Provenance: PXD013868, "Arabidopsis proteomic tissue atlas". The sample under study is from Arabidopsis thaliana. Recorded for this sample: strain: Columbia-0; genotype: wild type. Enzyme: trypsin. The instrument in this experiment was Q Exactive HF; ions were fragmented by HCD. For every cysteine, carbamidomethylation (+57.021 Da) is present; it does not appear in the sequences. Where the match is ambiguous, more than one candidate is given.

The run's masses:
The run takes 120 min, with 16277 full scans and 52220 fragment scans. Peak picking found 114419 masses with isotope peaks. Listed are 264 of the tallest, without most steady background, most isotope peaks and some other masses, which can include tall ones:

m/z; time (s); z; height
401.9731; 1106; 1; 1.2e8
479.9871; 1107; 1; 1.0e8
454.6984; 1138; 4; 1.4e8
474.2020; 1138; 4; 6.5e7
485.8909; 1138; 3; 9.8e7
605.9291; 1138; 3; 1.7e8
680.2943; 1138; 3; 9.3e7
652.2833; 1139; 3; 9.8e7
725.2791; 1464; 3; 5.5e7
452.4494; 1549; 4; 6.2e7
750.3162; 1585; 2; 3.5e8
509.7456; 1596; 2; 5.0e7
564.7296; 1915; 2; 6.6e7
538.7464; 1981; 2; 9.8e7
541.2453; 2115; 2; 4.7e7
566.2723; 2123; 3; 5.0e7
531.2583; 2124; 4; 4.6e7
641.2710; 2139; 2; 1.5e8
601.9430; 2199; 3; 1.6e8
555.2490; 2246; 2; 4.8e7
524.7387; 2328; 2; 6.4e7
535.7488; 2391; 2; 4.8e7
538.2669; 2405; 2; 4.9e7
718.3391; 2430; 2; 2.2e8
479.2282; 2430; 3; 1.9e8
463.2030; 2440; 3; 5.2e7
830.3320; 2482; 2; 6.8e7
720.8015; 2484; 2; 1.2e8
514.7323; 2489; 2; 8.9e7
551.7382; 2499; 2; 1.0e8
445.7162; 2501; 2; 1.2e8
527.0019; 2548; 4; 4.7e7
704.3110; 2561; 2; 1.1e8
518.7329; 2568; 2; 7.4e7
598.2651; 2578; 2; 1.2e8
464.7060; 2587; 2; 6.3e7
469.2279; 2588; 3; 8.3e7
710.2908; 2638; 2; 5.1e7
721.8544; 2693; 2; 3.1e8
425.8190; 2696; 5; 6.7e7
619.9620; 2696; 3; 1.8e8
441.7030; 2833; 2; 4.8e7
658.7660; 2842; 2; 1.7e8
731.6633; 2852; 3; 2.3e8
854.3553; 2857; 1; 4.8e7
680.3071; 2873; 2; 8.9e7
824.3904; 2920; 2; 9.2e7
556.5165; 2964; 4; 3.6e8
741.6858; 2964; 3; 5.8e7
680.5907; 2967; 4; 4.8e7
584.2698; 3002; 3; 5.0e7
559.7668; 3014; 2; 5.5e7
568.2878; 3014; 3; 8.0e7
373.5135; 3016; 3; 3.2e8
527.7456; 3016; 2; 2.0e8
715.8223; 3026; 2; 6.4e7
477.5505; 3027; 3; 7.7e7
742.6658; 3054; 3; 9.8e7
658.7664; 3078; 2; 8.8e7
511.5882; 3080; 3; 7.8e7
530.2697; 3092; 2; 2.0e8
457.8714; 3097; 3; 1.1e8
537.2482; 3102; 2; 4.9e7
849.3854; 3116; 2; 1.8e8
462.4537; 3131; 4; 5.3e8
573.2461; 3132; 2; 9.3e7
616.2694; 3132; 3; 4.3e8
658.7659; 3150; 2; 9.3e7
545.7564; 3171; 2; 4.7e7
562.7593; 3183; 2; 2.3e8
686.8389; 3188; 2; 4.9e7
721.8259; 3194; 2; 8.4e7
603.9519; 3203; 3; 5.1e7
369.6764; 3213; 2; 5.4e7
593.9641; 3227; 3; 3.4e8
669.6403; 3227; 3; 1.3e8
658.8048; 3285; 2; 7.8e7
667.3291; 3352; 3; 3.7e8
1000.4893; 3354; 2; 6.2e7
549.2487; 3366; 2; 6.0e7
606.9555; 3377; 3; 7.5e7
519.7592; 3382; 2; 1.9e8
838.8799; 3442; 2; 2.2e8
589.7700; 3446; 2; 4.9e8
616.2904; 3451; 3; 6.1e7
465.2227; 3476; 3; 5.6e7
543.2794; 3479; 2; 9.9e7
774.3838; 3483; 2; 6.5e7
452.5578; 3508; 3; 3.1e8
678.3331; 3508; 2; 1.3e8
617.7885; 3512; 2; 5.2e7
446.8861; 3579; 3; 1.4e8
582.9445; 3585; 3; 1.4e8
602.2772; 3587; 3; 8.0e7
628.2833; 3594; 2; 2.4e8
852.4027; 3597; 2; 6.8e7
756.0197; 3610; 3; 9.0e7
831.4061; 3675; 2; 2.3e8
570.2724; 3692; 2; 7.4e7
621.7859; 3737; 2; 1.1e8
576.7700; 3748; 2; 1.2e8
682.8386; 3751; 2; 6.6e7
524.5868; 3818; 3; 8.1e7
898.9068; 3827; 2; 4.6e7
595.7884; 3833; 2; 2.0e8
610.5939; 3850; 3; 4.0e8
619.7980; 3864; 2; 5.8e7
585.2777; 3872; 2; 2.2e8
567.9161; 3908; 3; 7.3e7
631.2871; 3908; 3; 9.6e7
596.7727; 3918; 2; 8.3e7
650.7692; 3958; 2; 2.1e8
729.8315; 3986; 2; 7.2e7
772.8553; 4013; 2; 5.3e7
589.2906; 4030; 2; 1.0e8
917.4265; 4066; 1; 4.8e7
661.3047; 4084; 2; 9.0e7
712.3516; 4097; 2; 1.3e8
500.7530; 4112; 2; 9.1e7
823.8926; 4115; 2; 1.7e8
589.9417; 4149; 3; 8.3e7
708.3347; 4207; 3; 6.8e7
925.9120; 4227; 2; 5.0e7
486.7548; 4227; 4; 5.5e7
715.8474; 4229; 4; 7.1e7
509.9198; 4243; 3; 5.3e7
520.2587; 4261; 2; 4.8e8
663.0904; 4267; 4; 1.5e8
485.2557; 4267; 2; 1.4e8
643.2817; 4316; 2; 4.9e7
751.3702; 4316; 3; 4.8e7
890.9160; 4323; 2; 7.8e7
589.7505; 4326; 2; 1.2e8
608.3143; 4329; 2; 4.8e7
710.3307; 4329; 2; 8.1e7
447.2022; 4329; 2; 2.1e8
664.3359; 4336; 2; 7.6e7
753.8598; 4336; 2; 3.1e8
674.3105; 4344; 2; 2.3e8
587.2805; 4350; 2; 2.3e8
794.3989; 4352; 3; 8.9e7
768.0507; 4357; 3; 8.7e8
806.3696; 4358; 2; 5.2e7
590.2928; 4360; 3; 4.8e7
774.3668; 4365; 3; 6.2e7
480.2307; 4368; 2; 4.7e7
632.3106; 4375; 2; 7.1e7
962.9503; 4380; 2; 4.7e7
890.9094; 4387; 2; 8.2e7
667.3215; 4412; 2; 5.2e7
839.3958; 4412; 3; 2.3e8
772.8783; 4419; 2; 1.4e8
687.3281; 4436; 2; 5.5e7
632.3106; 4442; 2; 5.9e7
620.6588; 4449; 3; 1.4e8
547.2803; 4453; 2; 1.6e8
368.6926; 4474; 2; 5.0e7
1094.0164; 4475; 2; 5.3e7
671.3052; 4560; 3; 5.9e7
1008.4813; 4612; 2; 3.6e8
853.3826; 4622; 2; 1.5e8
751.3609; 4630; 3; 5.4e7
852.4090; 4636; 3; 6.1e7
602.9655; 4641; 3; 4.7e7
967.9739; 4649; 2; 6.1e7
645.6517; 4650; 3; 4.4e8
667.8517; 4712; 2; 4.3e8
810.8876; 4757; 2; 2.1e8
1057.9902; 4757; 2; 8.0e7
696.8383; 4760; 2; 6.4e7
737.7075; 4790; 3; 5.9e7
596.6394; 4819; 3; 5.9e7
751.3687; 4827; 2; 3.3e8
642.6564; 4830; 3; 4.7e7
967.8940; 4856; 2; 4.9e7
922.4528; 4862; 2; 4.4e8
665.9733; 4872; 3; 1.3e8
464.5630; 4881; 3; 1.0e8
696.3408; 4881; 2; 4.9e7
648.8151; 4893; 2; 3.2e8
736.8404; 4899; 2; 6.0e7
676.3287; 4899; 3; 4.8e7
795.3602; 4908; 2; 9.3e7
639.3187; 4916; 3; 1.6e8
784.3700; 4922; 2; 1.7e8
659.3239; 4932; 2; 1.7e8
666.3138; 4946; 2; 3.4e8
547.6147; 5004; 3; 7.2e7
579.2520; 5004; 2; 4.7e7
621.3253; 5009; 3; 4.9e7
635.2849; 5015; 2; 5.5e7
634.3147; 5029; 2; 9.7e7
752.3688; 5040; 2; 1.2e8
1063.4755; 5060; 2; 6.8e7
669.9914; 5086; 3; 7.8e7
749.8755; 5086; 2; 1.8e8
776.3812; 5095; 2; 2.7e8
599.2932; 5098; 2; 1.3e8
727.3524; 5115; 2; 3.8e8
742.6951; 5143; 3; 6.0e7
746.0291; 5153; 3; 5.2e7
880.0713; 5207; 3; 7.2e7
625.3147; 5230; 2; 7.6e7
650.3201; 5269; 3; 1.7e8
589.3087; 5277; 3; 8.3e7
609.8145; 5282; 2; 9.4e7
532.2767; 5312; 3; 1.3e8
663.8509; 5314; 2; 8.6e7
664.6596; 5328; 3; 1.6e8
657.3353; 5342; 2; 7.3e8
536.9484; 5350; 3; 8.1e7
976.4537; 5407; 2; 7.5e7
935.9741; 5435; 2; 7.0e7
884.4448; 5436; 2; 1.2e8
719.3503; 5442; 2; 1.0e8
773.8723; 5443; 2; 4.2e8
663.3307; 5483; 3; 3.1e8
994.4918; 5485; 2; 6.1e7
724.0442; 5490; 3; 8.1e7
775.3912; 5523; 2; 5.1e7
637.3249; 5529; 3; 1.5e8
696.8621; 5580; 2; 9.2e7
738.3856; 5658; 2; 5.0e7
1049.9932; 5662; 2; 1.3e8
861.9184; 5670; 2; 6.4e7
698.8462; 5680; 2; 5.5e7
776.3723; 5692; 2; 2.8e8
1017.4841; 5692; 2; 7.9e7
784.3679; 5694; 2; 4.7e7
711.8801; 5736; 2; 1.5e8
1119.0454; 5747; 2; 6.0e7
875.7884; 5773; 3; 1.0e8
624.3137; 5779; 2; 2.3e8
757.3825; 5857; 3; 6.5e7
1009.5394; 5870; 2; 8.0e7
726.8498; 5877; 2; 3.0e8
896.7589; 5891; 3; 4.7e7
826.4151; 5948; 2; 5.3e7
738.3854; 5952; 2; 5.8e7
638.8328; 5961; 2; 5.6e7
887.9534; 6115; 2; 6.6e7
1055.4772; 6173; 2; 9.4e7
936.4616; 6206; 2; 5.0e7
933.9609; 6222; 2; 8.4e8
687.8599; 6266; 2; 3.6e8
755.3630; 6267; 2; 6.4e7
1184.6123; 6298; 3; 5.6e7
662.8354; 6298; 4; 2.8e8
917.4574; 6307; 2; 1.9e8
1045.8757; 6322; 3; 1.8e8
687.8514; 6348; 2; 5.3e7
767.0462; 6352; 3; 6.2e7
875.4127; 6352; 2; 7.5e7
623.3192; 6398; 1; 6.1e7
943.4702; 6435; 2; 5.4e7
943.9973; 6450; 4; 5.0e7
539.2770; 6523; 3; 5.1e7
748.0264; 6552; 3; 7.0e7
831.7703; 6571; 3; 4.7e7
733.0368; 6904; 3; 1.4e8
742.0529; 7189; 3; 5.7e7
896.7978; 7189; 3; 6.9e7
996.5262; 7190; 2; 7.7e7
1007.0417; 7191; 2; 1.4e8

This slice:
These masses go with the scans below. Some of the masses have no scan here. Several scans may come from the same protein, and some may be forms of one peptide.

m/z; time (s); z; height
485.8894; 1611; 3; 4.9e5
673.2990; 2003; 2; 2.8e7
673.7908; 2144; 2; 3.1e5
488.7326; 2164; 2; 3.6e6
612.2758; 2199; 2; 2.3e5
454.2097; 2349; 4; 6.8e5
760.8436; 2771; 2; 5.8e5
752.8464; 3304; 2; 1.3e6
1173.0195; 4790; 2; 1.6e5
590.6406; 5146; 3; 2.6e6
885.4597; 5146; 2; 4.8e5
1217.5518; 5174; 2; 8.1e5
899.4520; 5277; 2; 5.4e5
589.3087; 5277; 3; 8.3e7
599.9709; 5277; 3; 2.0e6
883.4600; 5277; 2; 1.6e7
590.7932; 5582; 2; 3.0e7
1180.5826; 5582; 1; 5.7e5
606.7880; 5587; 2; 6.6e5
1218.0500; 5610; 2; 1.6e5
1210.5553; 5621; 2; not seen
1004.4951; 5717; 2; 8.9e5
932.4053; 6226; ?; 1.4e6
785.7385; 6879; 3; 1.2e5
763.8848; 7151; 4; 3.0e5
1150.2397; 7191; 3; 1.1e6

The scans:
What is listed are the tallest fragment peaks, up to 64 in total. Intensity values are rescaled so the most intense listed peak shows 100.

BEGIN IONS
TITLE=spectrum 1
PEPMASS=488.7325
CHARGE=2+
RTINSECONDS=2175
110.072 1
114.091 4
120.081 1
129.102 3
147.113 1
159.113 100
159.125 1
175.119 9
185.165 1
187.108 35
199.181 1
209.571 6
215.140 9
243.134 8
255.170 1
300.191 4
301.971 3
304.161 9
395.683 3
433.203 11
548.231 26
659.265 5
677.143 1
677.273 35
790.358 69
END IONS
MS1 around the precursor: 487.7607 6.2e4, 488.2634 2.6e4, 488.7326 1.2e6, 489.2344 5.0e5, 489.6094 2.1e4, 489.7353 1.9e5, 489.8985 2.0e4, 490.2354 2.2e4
Peptide candidates:
#1 SVLEDEER, probability 99%
From: Probable fructokinase-1 (At2g31390, Q9SID0)
Peak assignments:
159.11 → a2
790.36 → y6
677.27 → y5
187.11 → b2
548.23 → y4
433.20 → y3
215.14 → LE-CO internal
175.12 → y1
304.16 → y2
243.13 → LE internal
659.27 → y5-H2O
300.19 → b3
395.68 → y6^2

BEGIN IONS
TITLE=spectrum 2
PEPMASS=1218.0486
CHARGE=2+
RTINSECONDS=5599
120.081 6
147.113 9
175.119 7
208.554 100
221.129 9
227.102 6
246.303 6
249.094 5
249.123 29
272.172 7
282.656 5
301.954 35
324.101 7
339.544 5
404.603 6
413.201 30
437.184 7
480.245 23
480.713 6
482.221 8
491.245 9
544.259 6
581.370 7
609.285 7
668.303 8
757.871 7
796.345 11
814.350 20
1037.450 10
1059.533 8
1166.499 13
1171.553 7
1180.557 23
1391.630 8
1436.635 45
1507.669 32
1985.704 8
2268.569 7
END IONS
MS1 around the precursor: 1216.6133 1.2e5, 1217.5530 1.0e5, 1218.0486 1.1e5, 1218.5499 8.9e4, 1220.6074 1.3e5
Peptide candidates:
#1 TFIECYIAGNVENNEAESM(+15.99)VK picked at isotope +1, probability 99%
From: Insulin-degrading enzyme-like 1, peroxisomal (PXM16, O22941)
Peak assignments:
1436.64 → y13
1507.67 → y14
249.12 → b2
480.25 → y4
814.35 → b6
1166.50 → y10
796.35 → b6-H2O
1037.45 → y9
491.25 → b4
221.13 → a2
147.11 → y1
609.29 → y5
437.18 → CYI internal
324.10 → CY internal
120.08 → imm. F

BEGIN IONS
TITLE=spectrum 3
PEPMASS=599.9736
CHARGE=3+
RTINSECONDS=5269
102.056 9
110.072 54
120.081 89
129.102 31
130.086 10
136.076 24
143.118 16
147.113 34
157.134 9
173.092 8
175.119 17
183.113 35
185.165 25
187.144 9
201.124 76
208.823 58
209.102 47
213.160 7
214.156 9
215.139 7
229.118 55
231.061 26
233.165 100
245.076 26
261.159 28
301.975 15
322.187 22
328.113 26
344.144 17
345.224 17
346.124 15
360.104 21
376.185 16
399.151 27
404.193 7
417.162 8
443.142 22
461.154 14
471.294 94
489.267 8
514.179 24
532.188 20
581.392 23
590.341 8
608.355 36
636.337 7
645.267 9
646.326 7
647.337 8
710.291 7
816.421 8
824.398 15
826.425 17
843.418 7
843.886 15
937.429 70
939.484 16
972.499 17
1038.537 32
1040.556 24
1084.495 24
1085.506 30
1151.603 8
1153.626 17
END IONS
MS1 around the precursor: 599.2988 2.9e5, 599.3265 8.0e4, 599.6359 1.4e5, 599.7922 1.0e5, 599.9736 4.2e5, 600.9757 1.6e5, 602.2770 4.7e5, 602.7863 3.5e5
Peptide candidates:
#1 IDDETALTLW(+31.99)HPNLK, probability 90%
From: Probable fructokinase-1 (At2g31390, Q9SID0)
Peak assignments:
471.29 → y4
201.12 → a2
229.12 → b2
110.07 → imm. H
608.36 → y5
147.11 → y1
129.10 → y1-H2O
328.11 → DET-H2O internal
1040.56 → y8
360.10 → DDE internal
344.14 → b3
826.43 → y6
972.50 → b9
1153.63 → y9
346.12 → DET internal
461.15 → DDET internal
130.09 → y1-NH3
102.06 → imm. E
645.27 → b6
417.16 → DETA internal

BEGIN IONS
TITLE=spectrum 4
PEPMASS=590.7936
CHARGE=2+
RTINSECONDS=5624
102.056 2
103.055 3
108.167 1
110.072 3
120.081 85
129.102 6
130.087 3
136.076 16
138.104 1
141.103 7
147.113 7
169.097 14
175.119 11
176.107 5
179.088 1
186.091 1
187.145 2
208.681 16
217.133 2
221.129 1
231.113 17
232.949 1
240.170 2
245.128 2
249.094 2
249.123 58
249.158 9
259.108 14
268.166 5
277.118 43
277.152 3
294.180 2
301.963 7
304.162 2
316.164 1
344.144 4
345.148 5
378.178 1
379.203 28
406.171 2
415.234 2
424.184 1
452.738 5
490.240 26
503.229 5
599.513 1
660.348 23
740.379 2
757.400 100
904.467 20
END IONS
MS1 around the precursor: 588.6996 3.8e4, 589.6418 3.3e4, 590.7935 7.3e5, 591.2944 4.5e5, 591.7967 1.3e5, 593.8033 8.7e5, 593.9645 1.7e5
Peptide candidates:
#1 EFFPAVWER, probability 99%
From: Sugar transport protein 6 (STP6, Q9SFG0)
Peak assignments:
757.40 → y6
120.08 → imm. F
249.12 → a2
277.12 → b2
379.20 → y6^2
490.24 → y3
660.35 → y5
904.47 → y7
259.11 → b2-H2O
169.10 → PA internal
175.12 → y1
141.10 → PA-CO internal
452.74 → y7^2
268.17 → PAV internal
503.23 → b4-H2O
102.06 → a1
304.16 → y2
217.13 → FP-CO internal
740.38 → y6-NH3
415.23 → FPAV internal
245.13 → FP internal
424.18 → b3
316.16 → FPA internal

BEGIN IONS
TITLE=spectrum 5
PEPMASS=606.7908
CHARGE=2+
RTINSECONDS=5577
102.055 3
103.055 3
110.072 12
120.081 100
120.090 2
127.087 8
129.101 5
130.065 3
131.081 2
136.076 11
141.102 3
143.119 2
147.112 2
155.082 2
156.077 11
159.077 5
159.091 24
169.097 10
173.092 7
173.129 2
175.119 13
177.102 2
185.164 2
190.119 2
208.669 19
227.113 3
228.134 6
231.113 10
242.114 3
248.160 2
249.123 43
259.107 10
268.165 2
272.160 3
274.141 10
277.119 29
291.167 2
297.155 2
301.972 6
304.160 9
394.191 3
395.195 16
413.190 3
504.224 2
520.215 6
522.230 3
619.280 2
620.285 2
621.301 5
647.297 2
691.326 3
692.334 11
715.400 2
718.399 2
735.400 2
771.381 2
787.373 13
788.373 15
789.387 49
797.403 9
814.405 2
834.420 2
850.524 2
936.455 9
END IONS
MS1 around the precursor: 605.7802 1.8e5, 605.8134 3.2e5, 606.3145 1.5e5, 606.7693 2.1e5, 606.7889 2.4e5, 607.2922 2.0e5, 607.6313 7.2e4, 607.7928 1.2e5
Against scan 4, the neutral mass is about 31.99 Da heavier. Recurring here: that scan's b2, y1 and y2. Moved by the same mass, divided by the ion's charge: that scan's y3 to 522.23, y5 to 692.33, y6 to 789.39, y6^2 to 395.20, y7 to 936.46.
Peptide candidates:
#1 EFFPAVW(+31.99)ER, probability 90%
From: Sugar transport protein 6 (STP6, Q9SFG0)
Peak assignments:
120.08 → imm. F
789.39 → y6
249.12 → a2
277.12 → b2
159.09 → imm. W
395.20 → y6^2
175.12 → y1
692.33 → y5
169.10 → PA internal
259.11 → b2-H2O
304.16 → y2
936.46 → y7
621.30 → y4
141.10 → PA-CO internal
102.06 → a1
522.23 → y3
504.22 → y3-H2O
268.17 → PAV internal
771.38 → y6-H2O

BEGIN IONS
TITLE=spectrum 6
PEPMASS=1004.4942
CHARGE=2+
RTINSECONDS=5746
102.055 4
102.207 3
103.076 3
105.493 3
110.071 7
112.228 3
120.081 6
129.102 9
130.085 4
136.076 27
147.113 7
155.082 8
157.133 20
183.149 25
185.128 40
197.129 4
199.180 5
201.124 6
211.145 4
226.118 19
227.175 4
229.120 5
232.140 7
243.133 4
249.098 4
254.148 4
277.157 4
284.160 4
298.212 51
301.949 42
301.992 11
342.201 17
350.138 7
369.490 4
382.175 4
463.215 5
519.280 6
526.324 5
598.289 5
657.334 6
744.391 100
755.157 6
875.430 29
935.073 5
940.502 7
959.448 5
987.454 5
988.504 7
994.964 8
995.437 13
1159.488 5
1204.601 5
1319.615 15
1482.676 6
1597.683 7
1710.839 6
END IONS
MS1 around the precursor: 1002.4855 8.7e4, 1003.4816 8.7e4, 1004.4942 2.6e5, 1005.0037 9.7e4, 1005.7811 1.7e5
Peptide candidates:
#1 AILLDYDDTLMPQGSIDK, probability 90%
From: Alpha,alpha-trehalose-phosphate synthase [UDP-forming] 6 (TPS6, Q94AH8)
Peak assignments:
744.39 → y7
298.21 → b3
185.13 → b2
875.43 → y8
136.08 → imm. Y
157.13 → a2
226.12 → PQ internal
342.20 → LLD internal
1319.62 → y12
129.10 → y1-H2O
988.50 → y9
1597.68 → y14
147.11 → y1
519.28 → y5
201.12 → SI internal
1482.68 → y13
229.12 → LD internal
526.32 → b5
1204.60 → y11
199.18 → IL-CO internal
227.18 → IL internal
130.09 → y1-NH3

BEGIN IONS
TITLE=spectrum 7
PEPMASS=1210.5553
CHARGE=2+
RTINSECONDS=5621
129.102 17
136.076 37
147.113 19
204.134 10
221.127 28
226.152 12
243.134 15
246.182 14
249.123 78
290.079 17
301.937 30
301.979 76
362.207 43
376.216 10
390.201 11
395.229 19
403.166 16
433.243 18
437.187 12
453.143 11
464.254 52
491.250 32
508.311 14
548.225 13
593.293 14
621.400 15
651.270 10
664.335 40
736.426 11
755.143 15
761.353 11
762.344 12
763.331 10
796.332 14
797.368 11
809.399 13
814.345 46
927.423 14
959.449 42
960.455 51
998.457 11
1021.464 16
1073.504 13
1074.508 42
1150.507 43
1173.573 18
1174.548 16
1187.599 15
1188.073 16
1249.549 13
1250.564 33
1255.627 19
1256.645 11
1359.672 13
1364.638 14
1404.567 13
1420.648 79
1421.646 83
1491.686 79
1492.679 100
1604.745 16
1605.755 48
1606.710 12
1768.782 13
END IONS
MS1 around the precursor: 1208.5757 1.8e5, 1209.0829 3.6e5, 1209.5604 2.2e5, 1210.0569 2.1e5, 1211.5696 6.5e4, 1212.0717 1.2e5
Peptide candidates:
#1 TFIECYIAGNVENNEAESMVK picked at isotope +2, probability 99%
From: Insulin-degrading enzyme-like 1, peroxisomal (PXM16, O22941)
Peak assignments:
1492.68 → y14 isotope
1421.65 → y13 isotope
1491.69 → y14
1420.65 → y13
249.12 → b2
464.25 → y4
1605.76 → y15 isotope
814.35 → b6
362.21 → b3
1150.51 → y10
664.34 → y6
136.08 → imm. Y
491.25 → b4
221.13 → a2
147.11 → y1
129.10 → y1-H2O
290.08 → EC internal
1604.75 → y15
1021.46 → y9
403.17 → IEC internal
243.13 → IE internal
927.42 → b7
796.33 → b6-H2O
593.29 → y5
246.18 → y2
437.19 → CYI internal
998.46 → b8
453.14 → ECY internal
390.20 → FIE internal
651.27 → b5

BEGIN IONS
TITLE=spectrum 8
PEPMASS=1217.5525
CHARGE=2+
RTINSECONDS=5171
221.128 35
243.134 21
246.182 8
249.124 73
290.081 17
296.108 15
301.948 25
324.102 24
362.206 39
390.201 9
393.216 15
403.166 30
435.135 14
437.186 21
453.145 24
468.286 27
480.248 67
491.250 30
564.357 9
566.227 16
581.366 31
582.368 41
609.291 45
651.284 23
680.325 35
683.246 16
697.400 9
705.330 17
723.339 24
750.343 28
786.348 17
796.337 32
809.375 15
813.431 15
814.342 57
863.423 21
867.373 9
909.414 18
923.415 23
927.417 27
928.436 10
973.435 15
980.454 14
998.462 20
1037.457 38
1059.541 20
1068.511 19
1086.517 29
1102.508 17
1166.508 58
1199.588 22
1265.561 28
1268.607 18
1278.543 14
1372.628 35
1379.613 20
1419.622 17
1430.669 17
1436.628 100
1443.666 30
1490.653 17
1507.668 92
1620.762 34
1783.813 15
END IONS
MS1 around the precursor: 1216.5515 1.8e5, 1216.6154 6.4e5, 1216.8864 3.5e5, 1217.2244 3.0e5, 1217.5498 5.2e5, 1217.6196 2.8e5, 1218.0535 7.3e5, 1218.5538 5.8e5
Peptide candidates:
#1 TFIECYIAGNVENNEAESM(+15.99)VK, probability 99%
From: Insulin-degrading enzyme-like 1, peroxisomal (PXM16, O22941)
Peak assignments:
1436.63 → y13
1507.67 → y14
249.12 → b2
480.25 → y4
1166.51 → y10
814.34 → b6
609.29 → y5
362.21 → b3
1037.46 → y9
680.33 → y6
221.13 → a2
1372.63 → y13-CH4SO
1620.76 → y15
796.34 → b6-H2O
1443.67 → y14-CH4SO
403.17 → IEC internal
491.25 → b4
1265.56 → y11
927.42 → b7
324.10 → CY internal
453.15 → ECY internal
923.42 → y8
651.28 → b5
243.13 → IE internal
437.19 → CYI internal
1379.61 → y12
998.46 → b8
909.41 → b7-H2O
1268.61 → b11
786.35 → a6
1490.65 → y14-NH3
290.08 → EC internal
1419.62 → y13-NH3
566.23 → IECY internal
809.38 → y7
1783.81 → y16
296.11 → CY-CO internal
393.22 → y3
435.14 → ECY-H2O internal
980.45 → b8-H2O
390.20 → FIE internal
246.18 → y2

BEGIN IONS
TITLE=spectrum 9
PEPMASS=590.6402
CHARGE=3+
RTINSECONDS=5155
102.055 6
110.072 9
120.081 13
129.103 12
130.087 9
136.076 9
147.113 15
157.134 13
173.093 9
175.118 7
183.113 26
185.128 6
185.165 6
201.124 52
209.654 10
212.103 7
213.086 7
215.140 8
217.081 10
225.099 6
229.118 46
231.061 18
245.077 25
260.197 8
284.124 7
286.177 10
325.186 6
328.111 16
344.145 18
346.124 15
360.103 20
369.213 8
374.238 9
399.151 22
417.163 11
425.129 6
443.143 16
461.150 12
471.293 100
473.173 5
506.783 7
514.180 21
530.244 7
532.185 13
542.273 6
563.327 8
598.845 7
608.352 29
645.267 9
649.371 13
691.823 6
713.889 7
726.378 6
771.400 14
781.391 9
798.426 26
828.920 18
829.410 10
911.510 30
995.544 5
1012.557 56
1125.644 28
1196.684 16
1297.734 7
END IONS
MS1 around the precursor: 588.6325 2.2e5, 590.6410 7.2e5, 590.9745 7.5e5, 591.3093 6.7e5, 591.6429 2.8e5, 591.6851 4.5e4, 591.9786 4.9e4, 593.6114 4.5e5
Relative to scan 3, the neutral mass is about 28.00 Da lighter. Shared peaks include scan 3's b2, b3, b6, y1, y4 and y5. Shifted by that mass: scan 3's y6 to 798.43, y8 to 1012.56, y9 to 1125.64.
Peptide candidates:
#1 IDDETALTLW(+3.99)HPNLK, probability 90%
From: Probable fructokinase-1 (At2g31390, Q9SID0)
Peak assignments:
471.29 → y4
1012.56 → y8
201.12 → a2
229.12 → b2
911.51 → y7
608.35 → y5
1125.64 → y9
798.43 → y6
245.08 → DE internal
360.10 → DDE internal
231.06 → DD internal
828.92 → y14^2
344.15 → b3
1196.68 → y10
328.11 → DET-H2O internal
147.11 → y1
346.12 → DET internal
771.40 → y13^2
157.13 → AL-CO internal
649.37 → y11^2
129.10 → y1-H2O
461.15 → DDET internal
417.16 → DETA internal
217.08 → DE-CO internal
286.18 → TAL internal
374.24 → y3
110.07 → imm. H
781.39 → y6-NH3
645.27 → b6
130.09 → y1-NH3
173.09 → TA internal
215.14 → LT internal
563.33 → y9^2
260.20 → y2
506.78 → y8^2
1297.73 → y11
598.85 → y10^2
212.10 → PN internal
713.89 → y12^2
542.27 → TLW(+3.99)H internal
102.06 → imm. E
325.19 → PNL internal
185.13 → AL internal
995.54 → y8-NH3

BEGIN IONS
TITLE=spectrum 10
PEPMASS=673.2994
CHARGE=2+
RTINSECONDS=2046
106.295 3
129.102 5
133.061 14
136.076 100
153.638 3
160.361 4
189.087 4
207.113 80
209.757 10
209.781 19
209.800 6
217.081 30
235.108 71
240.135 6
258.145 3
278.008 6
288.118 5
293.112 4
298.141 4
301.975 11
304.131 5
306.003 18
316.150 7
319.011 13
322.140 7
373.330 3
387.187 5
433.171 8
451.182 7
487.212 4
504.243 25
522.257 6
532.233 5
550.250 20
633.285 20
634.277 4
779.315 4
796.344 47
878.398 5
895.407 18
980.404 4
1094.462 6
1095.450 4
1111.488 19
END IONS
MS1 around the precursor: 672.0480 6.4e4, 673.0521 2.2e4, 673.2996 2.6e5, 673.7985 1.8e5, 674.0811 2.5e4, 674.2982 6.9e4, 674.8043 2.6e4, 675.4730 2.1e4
Peptide candidates:
#1 YASEVYEKENN, probability 99%
From: Superoxide dismutase [Mn] 1, mitochondrial (MSD1, O81235)
Peak assignments:
136.08 → imm. Y
207.11 → a2
235.11 → b2
796.34 → y6
217.08 → SE internal
504.24 → y4
633.29 → y5
550.25 → b5
1111.49 → y9
895.41 → y7
133.06 → y1
433.17 → b4-H2O
322.14 → b3
451.18 → b4
316.15 → SEV internal
522.26 → a5
1094.46 → y9-NH3
240.14 → EK-H2O internal
387.19 → EKE internal
288.12 → ASE internal
304.13 → b3-H2O
298.14 → SEV-H2O internal
189.09 → SE-CO internal
487.21 → y4-NH3
779.32 → y6-NH3
293.11 → YE internal
258.15 → EK internal

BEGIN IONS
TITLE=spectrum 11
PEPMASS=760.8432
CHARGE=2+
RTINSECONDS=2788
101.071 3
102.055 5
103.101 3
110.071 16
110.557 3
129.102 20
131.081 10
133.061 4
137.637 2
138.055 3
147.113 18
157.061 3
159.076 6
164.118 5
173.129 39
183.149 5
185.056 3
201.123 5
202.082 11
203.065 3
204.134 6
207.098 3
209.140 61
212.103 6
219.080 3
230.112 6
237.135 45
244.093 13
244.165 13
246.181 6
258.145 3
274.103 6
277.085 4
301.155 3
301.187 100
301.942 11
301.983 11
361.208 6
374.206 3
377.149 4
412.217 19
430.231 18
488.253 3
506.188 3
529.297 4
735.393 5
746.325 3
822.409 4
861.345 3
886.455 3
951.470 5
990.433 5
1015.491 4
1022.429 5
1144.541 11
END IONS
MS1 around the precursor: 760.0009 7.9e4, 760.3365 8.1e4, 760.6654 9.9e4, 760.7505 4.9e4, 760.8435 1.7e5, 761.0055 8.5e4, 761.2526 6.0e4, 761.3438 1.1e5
Peptide candidates:
#1 ASAM(+15.99)EEDEIVEPGK, probability 99%
From: Probable splicing factor 3A subunit 1 (At1g14650, Q8RXF1)
Peak assignments:
301.19 → y3
129.10 → y1-H2O
412.22 → y4-H2O
147.11 → y1
430.23 → y4
1144.54 → y10
131.08 → a2
212.10 → b3-H2O
159.08 → b2
204.13 → y2
230.11 → b3
102.06 → imm. E
1015.49 → y9
529.30 → y5
377.15 → b4
886.46 → y8
506.19 → b5

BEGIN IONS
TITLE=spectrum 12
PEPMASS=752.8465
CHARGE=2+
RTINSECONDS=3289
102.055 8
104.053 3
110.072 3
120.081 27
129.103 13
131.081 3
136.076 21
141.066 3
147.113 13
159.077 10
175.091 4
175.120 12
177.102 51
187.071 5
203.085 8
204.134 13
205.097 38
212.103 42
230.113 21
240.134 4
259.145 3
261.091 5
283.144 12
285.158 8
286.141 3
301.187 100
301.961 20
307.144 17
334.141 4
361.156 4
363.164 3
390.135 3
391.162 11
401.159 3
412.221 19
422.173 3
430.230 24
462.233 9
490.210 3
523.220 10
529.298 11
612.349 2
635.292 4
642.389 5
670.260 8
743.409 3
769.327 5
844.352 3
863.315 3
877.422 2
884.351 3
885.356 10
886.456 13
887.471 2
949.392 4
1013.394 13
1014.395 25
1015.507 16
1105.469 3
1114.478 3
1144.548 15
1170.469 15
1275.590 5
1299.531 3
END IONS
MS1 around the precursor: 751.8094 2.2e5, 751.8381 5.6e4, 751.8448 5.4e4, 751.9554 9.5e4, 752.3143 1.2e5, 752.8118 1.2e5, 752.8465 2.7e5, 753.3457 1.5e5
Against scan 11, this peptide measures about 15.99 Da lighter. Shared peaks include that scan's y1, y2, y3, y4, y5, y8, y9 and y10. Moved by the same mass: that scan's b4 to 361.16.
Peptide candidates:
#1 ASAMEEDEIVEPGK, probability 99%
From: Probable splicing factor 3A subunit 1 (At1g14650, Q8RXF1)
Peak assignments:
301.19 → y3
212.10 → b3-H2O
430.23 → y4
230.11 → b3
412.22 → y4-H2O
1015.51 → y9
1144.55 → y10
129.10 → y1-H2O
147.11 → y1
886.46 → y8
204.13 → y2
529.30 → y5
159.08 → b2
203.09 → AM internal
102.06 → imm. E
1275.59 → y11
261.09 → ME internal
642.39 → y6
175.09 → AM-CO internal
361.16 → b4
863.32 → b8
104.05 → imm. M
390.14 → MEE internal
141.07 → b2-H2O
131.08 → a2
Likely also present: GFEGVEDVM(+15.99)TDCK/2 at m/z 751.81, with b2 205.10, y2 307.14, b3 334.14, b4 391.16, y3 422.17, y4 523.22, y5 670.26, y6 769.33, y7 884.35, y8 1013.39

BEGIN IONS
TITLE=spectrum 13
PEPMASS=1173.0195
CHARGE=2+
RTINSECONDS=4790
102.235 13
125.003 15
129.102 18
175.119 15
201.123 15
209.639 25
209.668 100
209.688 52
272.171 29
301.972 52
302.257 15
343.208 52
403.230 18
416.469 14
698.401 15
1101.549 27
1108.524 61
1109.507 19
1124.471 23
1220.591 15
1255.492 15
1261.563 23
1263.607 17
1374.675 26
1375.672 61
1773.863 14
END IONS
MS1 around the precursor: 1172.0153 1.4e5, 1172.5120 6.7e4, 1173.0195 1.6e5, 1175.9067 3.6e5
Peptide candidates:
#1 SDEDM(+15.99)FEVICSSTEGPSIAPR picked at isotope +2, probability 90%
From: Alpha,alpha-trehalose-phosphate synthase [UDP-forming] 6 (TPS6, Q94AH8)
Peak assignments:
1375.67 → y13 isotope
343.21 → y3
272.17 → y2
1101.55 → y11
1374.68 → y13
175.12 → y1

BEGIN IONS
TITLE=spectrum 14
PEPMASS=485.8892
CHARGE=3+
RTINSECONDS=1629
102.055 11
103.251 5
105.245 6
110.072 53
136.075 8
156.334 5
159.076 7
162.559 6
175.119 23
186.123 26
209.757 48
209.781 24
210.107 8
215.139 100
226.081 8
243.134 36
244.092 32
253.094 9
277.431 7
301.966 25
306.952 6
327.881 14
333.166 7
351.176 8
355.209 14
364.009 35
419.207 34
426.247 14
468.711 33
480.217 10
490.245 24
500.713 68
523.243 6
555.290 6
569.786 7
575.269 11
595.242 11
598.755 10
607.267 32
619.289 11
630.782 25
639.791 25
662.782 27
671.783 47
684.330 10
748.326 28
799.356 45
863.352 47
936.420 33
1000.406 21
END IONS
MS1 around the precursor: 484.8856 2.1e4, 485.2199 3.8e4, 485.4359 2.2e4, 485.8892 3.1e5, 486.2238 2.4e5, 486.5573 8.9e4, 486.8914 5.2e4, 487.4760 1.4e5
Peptide candidates:
#1 IENVHDEEAPM(+15.99)R, probability 99%
From: Probable splicing factor 3A subunit 1 (At1g14650, Q8RXF1)
Peak assignments:
215.14 → a2
500.71 → y8^2
110.07 → imm. H
863.35 → y7
671.78 → y11^2
799.36 → y7-CH4SO
243.13 → b2
419.21 → y3
936.42 → y8-CH4SO
468.71 → y8-CH4SO^2
244.09 → EN internal
607.27 → y10^2
748.33 → y6
662.78 → y11-H2O^2
639.79 → y11-CH4SO^2
490.25 → y4
175.12 → y1
1000.41 → y8
355.21 → y3-CH4SO
426.25 → y4-CH4SO
619.29 → y5
575.27 → y10-CH4SO^2
102.06 → imm. E
480.22 → parent-NH3^3
598.76 → y10-NH3^2
684.33 → y6-CH4SO
253.09 → HD internal
351.18 → NVH internal
210.11 → y3^2
226.08 → EN-H2O internal
555.29 → y5-CH4SO

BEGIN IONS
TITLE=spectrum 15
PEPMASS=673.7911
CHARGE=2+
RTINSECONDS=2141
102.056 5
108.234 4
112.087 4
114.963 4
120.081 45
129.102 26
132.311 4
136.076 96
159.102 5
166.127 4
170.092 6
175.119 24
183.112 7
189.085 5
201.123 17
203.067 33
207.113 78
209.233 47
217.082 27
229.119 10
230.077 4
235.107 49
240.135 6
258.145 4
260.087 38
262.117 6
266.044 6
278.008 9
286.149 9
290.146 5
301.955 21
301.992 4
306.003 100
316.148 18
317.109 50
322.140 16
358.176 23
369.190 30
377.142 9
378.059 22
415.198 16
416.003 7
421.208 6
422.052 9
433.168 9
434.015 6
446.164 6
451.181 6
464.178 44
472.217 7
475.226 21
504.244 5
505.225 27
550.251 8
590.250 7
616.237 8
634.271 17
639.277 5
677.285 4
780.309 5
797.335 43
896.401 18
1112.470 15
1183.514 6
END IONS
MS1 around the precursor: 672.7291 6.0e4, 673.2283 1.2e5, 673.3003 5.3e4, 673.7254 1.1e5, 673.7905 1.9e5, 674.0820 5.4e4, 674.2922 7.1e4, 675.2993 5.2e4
Compared with scan 10, the neutral mass is about 0.98 Da heavier. Recurring here: that scan's b2, b3, b4 and b5. Shifted by that mass: that scan's y4 to 505.23, y5 to 634.27, y6 to 797.34, y7 to 896.40, y9 to 1112.47.
Peptide candidates:
#1 YASEVYEKEN(+0.98)N, probability 55%
#2 YASEVYEKENN(+0.98), probability 40%
From: Superoxide dismutase [Mn] 1, mitochondrial (MSD1, O81235)
Peak assignments under the best match:
136.08 → imm. Y
207.11 → a2
235.11 → b2
797.34 → y6
505.23 → y4
316.15 → SEV internal
896.40 → y7
634.27 → y5
322.14 → b3
1112.47 → y9
433.17 → b4-H2O
550.25 → b5
1183.51 → y10
451.18 → b4
421.21 → YEK internal
780.31 → y6-NH3
102.06 → imm. E
230.08 → y2-H2O

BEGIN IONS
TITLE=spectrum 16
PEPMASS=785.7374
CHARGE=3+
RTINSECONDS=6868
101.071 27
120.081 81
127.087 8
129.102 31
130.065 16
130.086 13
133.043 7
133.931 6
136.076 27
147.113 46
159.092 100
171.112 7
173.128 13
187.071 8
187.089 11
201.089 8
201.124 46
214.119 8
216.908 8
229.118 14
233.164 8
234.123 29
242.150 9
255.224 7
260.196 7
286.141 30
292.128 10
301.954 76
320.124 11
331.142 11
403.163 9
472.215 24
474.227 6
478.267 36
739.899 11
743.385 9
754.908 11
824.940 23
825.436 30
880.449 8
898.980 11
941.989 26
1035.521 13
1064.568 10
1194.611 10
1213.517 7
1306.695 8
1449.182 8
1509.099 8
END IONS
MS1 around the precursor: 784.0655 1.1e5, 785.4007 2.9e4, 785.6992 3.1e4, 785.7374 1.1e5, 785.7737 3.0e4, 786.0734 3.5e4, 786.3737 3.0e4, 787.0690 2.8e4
Peptide candidates:
#1 ADVWSFGITALELAHGHAPFSK picked at isotope +1, probability 99%
From: Protein kinase domain-containing protein (At5g14720, A0A384KAM9)
Peak assignments:
159.09 → imm. W
120.08 → imm. F
147.11 → y1
478.27 → y4
129.10 → y1-H2O
286.14 → b3
825.44 → y16^2 isotope
941.99 → y18^2
472.22 → b4
824.94 → y16^2
130.09 → y1-NH3
739.90 → y14^2
292.13 → SFG internal
1064.57 → y10
743.39 → y7
880.45 → y8
1306.70 → y12
187.07 → b2
171.11 → GI internal

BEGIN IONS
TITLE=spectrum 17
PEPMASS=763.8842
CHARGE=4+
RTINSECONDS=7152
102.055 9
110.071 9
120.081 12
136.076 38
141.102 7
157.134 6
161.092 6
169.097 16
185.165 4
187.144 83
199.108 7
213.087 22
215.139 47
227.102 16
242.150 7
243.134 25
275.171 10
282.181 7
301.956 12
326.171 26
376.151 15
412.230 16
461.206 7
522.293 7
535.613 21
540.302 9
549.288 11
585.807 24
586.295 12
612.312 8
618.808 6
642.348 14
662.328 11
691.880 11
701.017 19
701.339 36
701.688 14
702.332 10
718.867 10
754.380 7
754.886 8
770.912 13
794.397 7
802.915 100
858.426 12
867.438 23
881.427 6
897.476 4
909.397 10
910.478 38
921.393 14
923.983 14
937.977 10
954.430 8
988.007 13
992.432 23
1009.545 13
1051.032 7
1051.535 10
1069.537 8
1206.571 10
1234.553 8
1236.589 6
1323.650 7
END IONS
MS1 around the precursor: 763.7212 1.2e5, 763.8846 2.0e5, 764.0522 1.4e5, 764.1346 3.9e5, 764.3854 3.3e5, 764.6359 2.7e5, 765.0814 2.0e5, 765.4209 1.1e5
Peptide candidates:
#1 TLPDLPYDYGALEPAISGEIM(+15.99)QIHHQK, probability 99%
From: Superoxide dismutase [Mn] 1, mitochondrial (MSD1, O81235)
Peak assignments:
802.92 → y14^2
187.14 → a2
215.14 → b2
136.08 → imm. Y
326.17 → LPD internal
243.13 → LE internal
867.44 → y15^2
213.09 → PD internal
535.61 → y14^3
412.23 → y3
227.10 → EP internal
169.10 → PA internal
376.15 → PYD internal
923.98 → y16^2
770.91 → y14-CH4SO^2
988.01 → y18^2
858.43 → y15-H2O^2
662.33 → y11^2
549.29 → y4
1206.57 → b11
718.87 → y12^2
275.17 → y2
102.06 → imm. E
540.30 → b5
110.07 → imm. H
754.89 → y13^2 isotope
1069.54 → y19^2
794.40 → y14-NH3^2
141.10 → PA-CO internal
1323.65 → y11
199.11 → EP-CO internal
522.29 → b5-H2O
282.18 → PAI internal
242.15 → QI internal
754.38 → y13^2
618.81 → y10^2

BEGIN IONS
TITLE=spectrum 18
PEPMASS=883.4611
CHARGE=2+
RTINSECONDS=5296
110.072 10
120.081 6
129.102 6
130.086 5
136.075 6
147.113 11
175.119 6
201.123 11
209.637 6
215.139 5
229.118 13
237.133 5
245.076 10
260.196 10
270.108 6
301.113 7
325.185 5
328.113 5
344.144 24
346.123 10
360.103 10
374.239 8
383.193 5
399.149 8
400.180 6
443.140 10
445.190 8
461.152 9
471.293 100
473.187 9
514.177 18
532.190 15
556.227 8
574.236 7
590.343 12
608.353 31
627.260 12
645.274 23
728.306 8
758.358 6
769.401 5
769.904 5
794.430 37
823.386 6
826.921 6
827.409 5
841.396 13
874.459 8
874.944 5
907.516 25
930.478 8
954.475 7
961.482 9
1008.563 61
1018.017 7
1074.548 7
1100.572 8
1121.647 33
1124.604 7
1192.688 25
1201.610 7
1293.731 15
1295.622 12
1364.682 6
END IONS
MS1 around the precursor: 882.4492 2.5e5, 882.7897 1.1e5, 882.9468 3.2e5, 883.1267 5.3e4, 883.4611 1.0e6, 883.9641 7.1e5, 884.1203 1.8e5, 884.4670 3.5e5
Against scan 9, this peptide measures about 3.99 Da lighter. Recurring here: scan 9's b2, b3, b6, y1, y2, y3, y4 and y5. Moved by the same mass: scan 9's y6 to 794.43, y7 to 907.52, y8 to 1008.56, y9 to 1121.65, y10 to 1192.69.
Peptide candidates:
#1 IDDETALTLWHPNLK, probability 99%
From: Probable fructokinase-1 (At2g31390, Q9SID0)
Peak assignments:
471.29 → y4
1008.56 → y8
794.43 → y6
1121.65 → y9
608.35 → y5
1192.69 → y10
907.52 → y7
344.14 → b3
645.27 → b6
1293.73 → y11
841.40 → b8-H2O
229.12 → b2
627.26 → b6-H2O
1295.62 → b11
201.12 → a2
147.11 → y1
260.20 → y2
360.10 → DDE internal
245.08 → DE internal
110.07 → imm. H
346.12 → DET internal
473.19 → b4
461.15 → DDET internal
445.19 → a4
374.24 → y3
874.46 → parent-H2O^2
556.23 → b5-H2O
954.48 → b9-H2O
574.24 → b5
129.10 → y1-H2O
758.36 → b7
826.92 → y14^2
769.90 → y13^2 isotope
328.11 → DET-H2O internal
130.09 → y1-NH3
874.94 → parent-NH3^2
325.19 → PNL internal
769.40 → y13^2
215.14 → LT internal

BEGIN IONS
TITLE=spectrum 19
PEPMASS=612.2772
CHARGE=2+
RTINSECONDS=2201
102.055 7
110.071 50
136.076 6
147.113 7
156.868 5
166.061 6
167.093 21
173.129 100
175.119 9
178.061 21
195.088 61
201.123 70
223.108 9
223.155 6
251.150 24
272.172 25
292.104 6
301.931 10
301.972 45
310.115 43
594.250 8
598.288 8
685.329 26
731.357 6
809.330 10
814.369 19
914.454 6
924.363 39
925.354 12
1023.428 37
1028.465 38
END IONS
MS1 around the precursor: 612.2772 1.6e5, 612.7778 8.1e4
Peptide candidates:
#1 SLVDEEM(+15.99)QEK, probability 90%
From: 2-oxoglutarate (2OG) and Fe(II)-dependent oxygenase superfamily protein (C24_LOCUS24868, A0A5S9YC64)
Peak assignments:
173.13 → a2
201.12 → b2
924.36 → y7
1023.43 → y8
809.33 → y6
147.11 → y1
102.06 → imm. E
Likely also present: GHDVESPYYR/2 at m/z 611.78, with y1 175.12, b2 195.09, b3 310.12, y5 685.33, y6 814.37, y8 1028.47

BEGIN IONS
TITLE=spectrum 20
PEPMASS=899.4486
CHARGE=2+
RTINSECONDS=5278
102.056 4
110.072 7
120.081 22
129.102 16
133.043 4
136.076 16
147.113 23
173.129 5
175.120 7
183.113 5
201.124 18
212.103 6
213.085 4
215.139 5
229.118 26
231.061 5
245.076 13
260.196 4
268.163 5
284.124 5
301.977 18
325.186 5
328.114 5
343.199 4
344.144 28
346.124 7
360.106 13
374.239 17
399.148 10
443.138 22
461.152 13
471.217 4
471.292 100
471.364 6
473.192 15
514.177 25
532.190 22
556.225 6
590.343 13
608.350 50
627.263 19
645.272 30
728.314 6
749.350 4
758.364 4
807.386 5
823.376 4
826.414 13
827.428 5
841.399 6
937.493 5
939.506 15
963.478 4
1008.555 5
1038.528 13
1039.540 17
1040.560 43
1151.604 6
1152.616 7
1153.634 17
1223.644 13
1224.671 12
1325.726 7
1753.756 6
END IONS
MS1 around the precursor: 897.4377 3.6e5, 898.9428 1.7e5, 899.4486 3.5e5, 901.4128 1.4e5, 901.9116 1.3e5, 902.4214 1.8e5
Same neutral mass as scan 3, at another charge and at about the same time. The peaks in common include scan 3's b3, b6, y1, y4, y5, y6, y8 and y9.
Peptide candidates:
#1 IDDETALTLW(+31.99)HPNLK, probability 90%
From: Probable fructokinase-1 (At2g31390, Q9SID0)
Peak assignments:
471.29 → y4
608.35 → y5
1040.56 → y8
645.27 → b6
344.14 → b3
229.12 → b2
147.11 → y1
627.26 → b6-H2O
201.12 → a2
1153.63 → y9
374.24 → y3
129.10 → y1-H2O
473.19 → b4
939.51 → y7
360.11 → DDE internal
826.41 → y6
461.15 → DDET internal
245.08 → DE internal
1224.67 → y10
346.12 → DET internal
1325.73 → y11
110.07 → imm. H
212.10 → PN internal
556.23 → b5-H2O
841.40 → b8-H2O
325.19 → PNL internal
215.14 → LT internal
328.11 → DET-H2O internal
231.06 → DD internal
102.06 → imm. E
260.20 → y2
758.36 → b7

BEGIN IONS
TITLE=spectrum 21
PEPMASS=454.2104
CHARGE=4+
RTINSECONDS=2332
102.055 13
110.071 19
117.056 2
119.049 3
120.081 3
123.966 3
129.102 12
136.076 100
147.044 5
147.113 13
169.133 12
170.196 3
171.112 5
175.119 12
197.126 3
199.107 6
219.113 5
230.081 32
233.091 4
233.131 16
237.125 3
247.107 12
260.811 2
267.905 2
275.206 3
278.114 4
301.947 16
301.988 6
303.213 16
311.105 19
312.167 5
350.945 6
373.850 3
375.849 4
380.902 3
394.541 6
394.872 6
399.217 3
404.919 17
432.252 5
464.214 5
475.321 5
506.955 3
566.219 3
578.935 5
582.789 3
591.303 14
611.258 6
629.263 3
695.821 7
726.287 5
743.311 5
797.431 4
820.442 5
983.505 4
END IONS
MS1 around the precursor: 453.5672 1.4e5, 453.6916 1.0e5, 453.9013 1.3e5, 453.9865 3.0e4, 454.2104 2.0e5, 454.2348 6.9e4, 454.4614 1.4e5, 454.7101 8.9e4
Peptide candidates:
#1 YM(+15.99)LPEDDHHDIEKR, probability 99%
From: Sugar transport protein 6 (STP6, Q9SFG0)
Peak assignments:
136.08 → imm. Y
311.11 → b2
110.07 → imm. H
303.21 → y2
102.06 → imm. E
175.12 → y1
247.11 → b2-CH4SO
695.82 → y11^2
432.25 → y3
464.21 → y11^3
312.17 → y7^3
797.43 → y6
399.22 → y6^2

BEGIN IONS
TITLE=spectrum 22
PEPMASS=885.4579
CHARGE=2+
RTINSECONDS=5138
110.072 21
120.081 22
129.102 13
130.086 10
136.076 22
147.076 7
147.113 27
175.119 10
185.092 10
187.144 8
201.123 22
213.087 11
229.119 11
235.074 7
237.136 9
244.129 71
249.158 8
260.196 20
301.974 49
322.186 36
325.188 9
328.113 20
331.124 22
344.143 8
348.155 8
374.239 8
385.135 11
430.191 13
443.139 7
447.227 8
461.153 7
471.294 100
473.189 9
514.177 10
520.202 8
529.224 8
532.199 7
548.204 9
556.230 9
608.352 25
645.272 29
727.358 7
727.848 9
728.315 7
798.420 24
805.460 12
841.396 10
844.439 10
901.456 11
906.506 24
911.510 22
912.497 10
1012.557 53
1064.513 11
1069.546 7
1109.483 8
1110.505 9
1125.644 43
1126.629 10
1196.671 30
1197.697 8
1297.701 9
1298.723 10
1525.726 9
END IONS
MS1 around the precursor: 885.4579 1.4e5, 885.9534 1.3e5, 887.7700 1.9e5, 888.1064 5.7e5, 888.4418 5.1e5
Same neutral mass as scan 9, at another charge and at about the same time. The peaks in common include scan 9's y3, y4, y5, y6, y7, y8, y9 and y10.
Peptide candidates:
#1 IDDETALTLW(+3.99)HPNLK, probability 90%
From: Probable fructokinase-1 (At2g31390, Q9SID0)
Peak assignments:
471.29 → y4
1012.56 → y8
1125.64 → y9
1196.67 → y10
645.27 → b6
147.11 → y1
608.35 → y5
798.42 → y6
201.12 → a2
911.51 → y7
110.07 → imm. H
260.20 → y2
129.10 → y1-H2O
229.12 → b2
841.40 → b8-H2O
130.09 → y1-NH3
556.23 → b5-H2O
325.19 → PNL internal
473.19 → b4
374.24 → y3
344.14 → b3
461.15 → DDET internal

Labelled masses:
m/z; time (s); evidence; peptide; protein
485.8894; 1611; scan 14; IENVHDEEAPM(+15.99)R; At1g14650
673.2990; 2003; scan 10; YASEVYEKENN; MSD1
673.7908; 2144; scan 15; YASEVYEKEN(+0.98)N (site uncertain); MSD1
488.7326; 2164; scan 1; SVLEDEER; At2g31390
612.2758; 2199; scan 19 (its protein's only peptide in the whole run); SLVDEEM(+15.99)QEK; 2-oxoglutarate (2OG) and Fe(II)-dependent oxygenase superfamily protein (A0A5S9YC64) (rests on one peptide)
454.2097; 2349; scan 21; YM(+15.99)LPEDDHHDIEKR; STP6
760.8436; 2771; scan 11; ASAM(+15.99)EEDEIVEPGK; At1g14650
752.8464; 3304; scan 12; ASAMEEDEIVEPGK; At1g14650
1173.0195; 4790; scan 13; SDEDM(+15.99)FEVICSSTEGPSIAPR picked at isotope +2; TPS6
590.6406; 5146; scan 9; IDDETALTLW(+3.99)HPNLK; At2g31390
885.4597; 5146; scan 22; IDDETALTLW(+3.99)HPNLK; At2g31390
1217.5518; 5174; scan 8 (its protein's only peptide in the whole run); TFIECYIAGNVENNEAESM(+15.99)VK; PXM16 (rests on one peptide)
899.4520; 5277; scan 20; IDDETALTLW(+31.99)HPNLK; At2g31390
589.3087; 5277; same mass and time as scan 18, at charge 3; IDDETALTLWHPNLK; At2g31390
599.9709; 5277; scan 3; IDDETALTLW(+31.99)HPNLK; At2g31390
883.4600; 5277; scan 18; IDDETALTLWHPNLK; At2g31390
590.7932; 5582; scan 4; EFFPAVWER; STP6
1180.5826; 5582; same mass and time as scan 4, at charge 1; EFFPAVWER; STP6
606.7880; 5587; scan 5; EFFPAVW(+31.99)ER; STP6
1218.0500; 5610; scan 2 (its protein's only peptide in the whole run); TFIECYIAGNVENNEAESM(+15.99)VK picked at isotope +1; PXM16 (rests on one peptide)
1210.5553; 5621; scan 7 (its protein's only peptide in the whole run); TFIECYIAGNVENNEAESMVK picked at isotope +2; PXM16 (rests on one peptide)
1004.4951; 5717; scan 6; AILLDYDDTLMPQGSIDK; TPS6
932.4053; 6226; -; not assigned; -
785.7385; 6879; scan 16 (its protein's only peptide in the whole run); ADVWSFGITALELAHGHAPFSK picked at isotope +1; Protein kinase domain-containing protein (A0A384KAM9) (rests on one peptide)
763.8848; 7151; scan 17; TLPDLPYDYGALEPAISGEIM(+15.99)QIHHQK; MSD1
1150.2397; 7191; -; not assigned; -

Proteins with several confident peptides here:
- Scans 1, 3, 9, 18, 20 and 22: 2 peptides of Probable fructokinase-1 (At2g31390, Q9SID0). These scans cover residues 214-228 and 280-287 of its 325 residues.
- Scans 4, 5 and 21: 2 peptides of Sugar transport protein 6 (STP6, Q9SFG0). These scans cover residues 54-62 and 492-505 of its 507 residues.
- Scans 6 and 13: 2 peptides of Alpha,alpha-trehalose-phosphate synthase [UDP-forming] 6 (TPS6, Q94AH8). These scans cover residues 604-621 and 798-818 of its 860 residues.
- Scans 10, 15 and 17: 2 peptides of Superoxide dismutase [Mn] 1, mitochondrial (MSD1, O81235). These scans cover residues 32-58 and 221-231 of its 231 residues.
- Scans 11, 12 and 14: 2 peptides of Probable splicing factor 3A subunit 1 (At1g14650, Q8RXF1). These scans cover residues 337-350 and 379-390 of its 785 residues.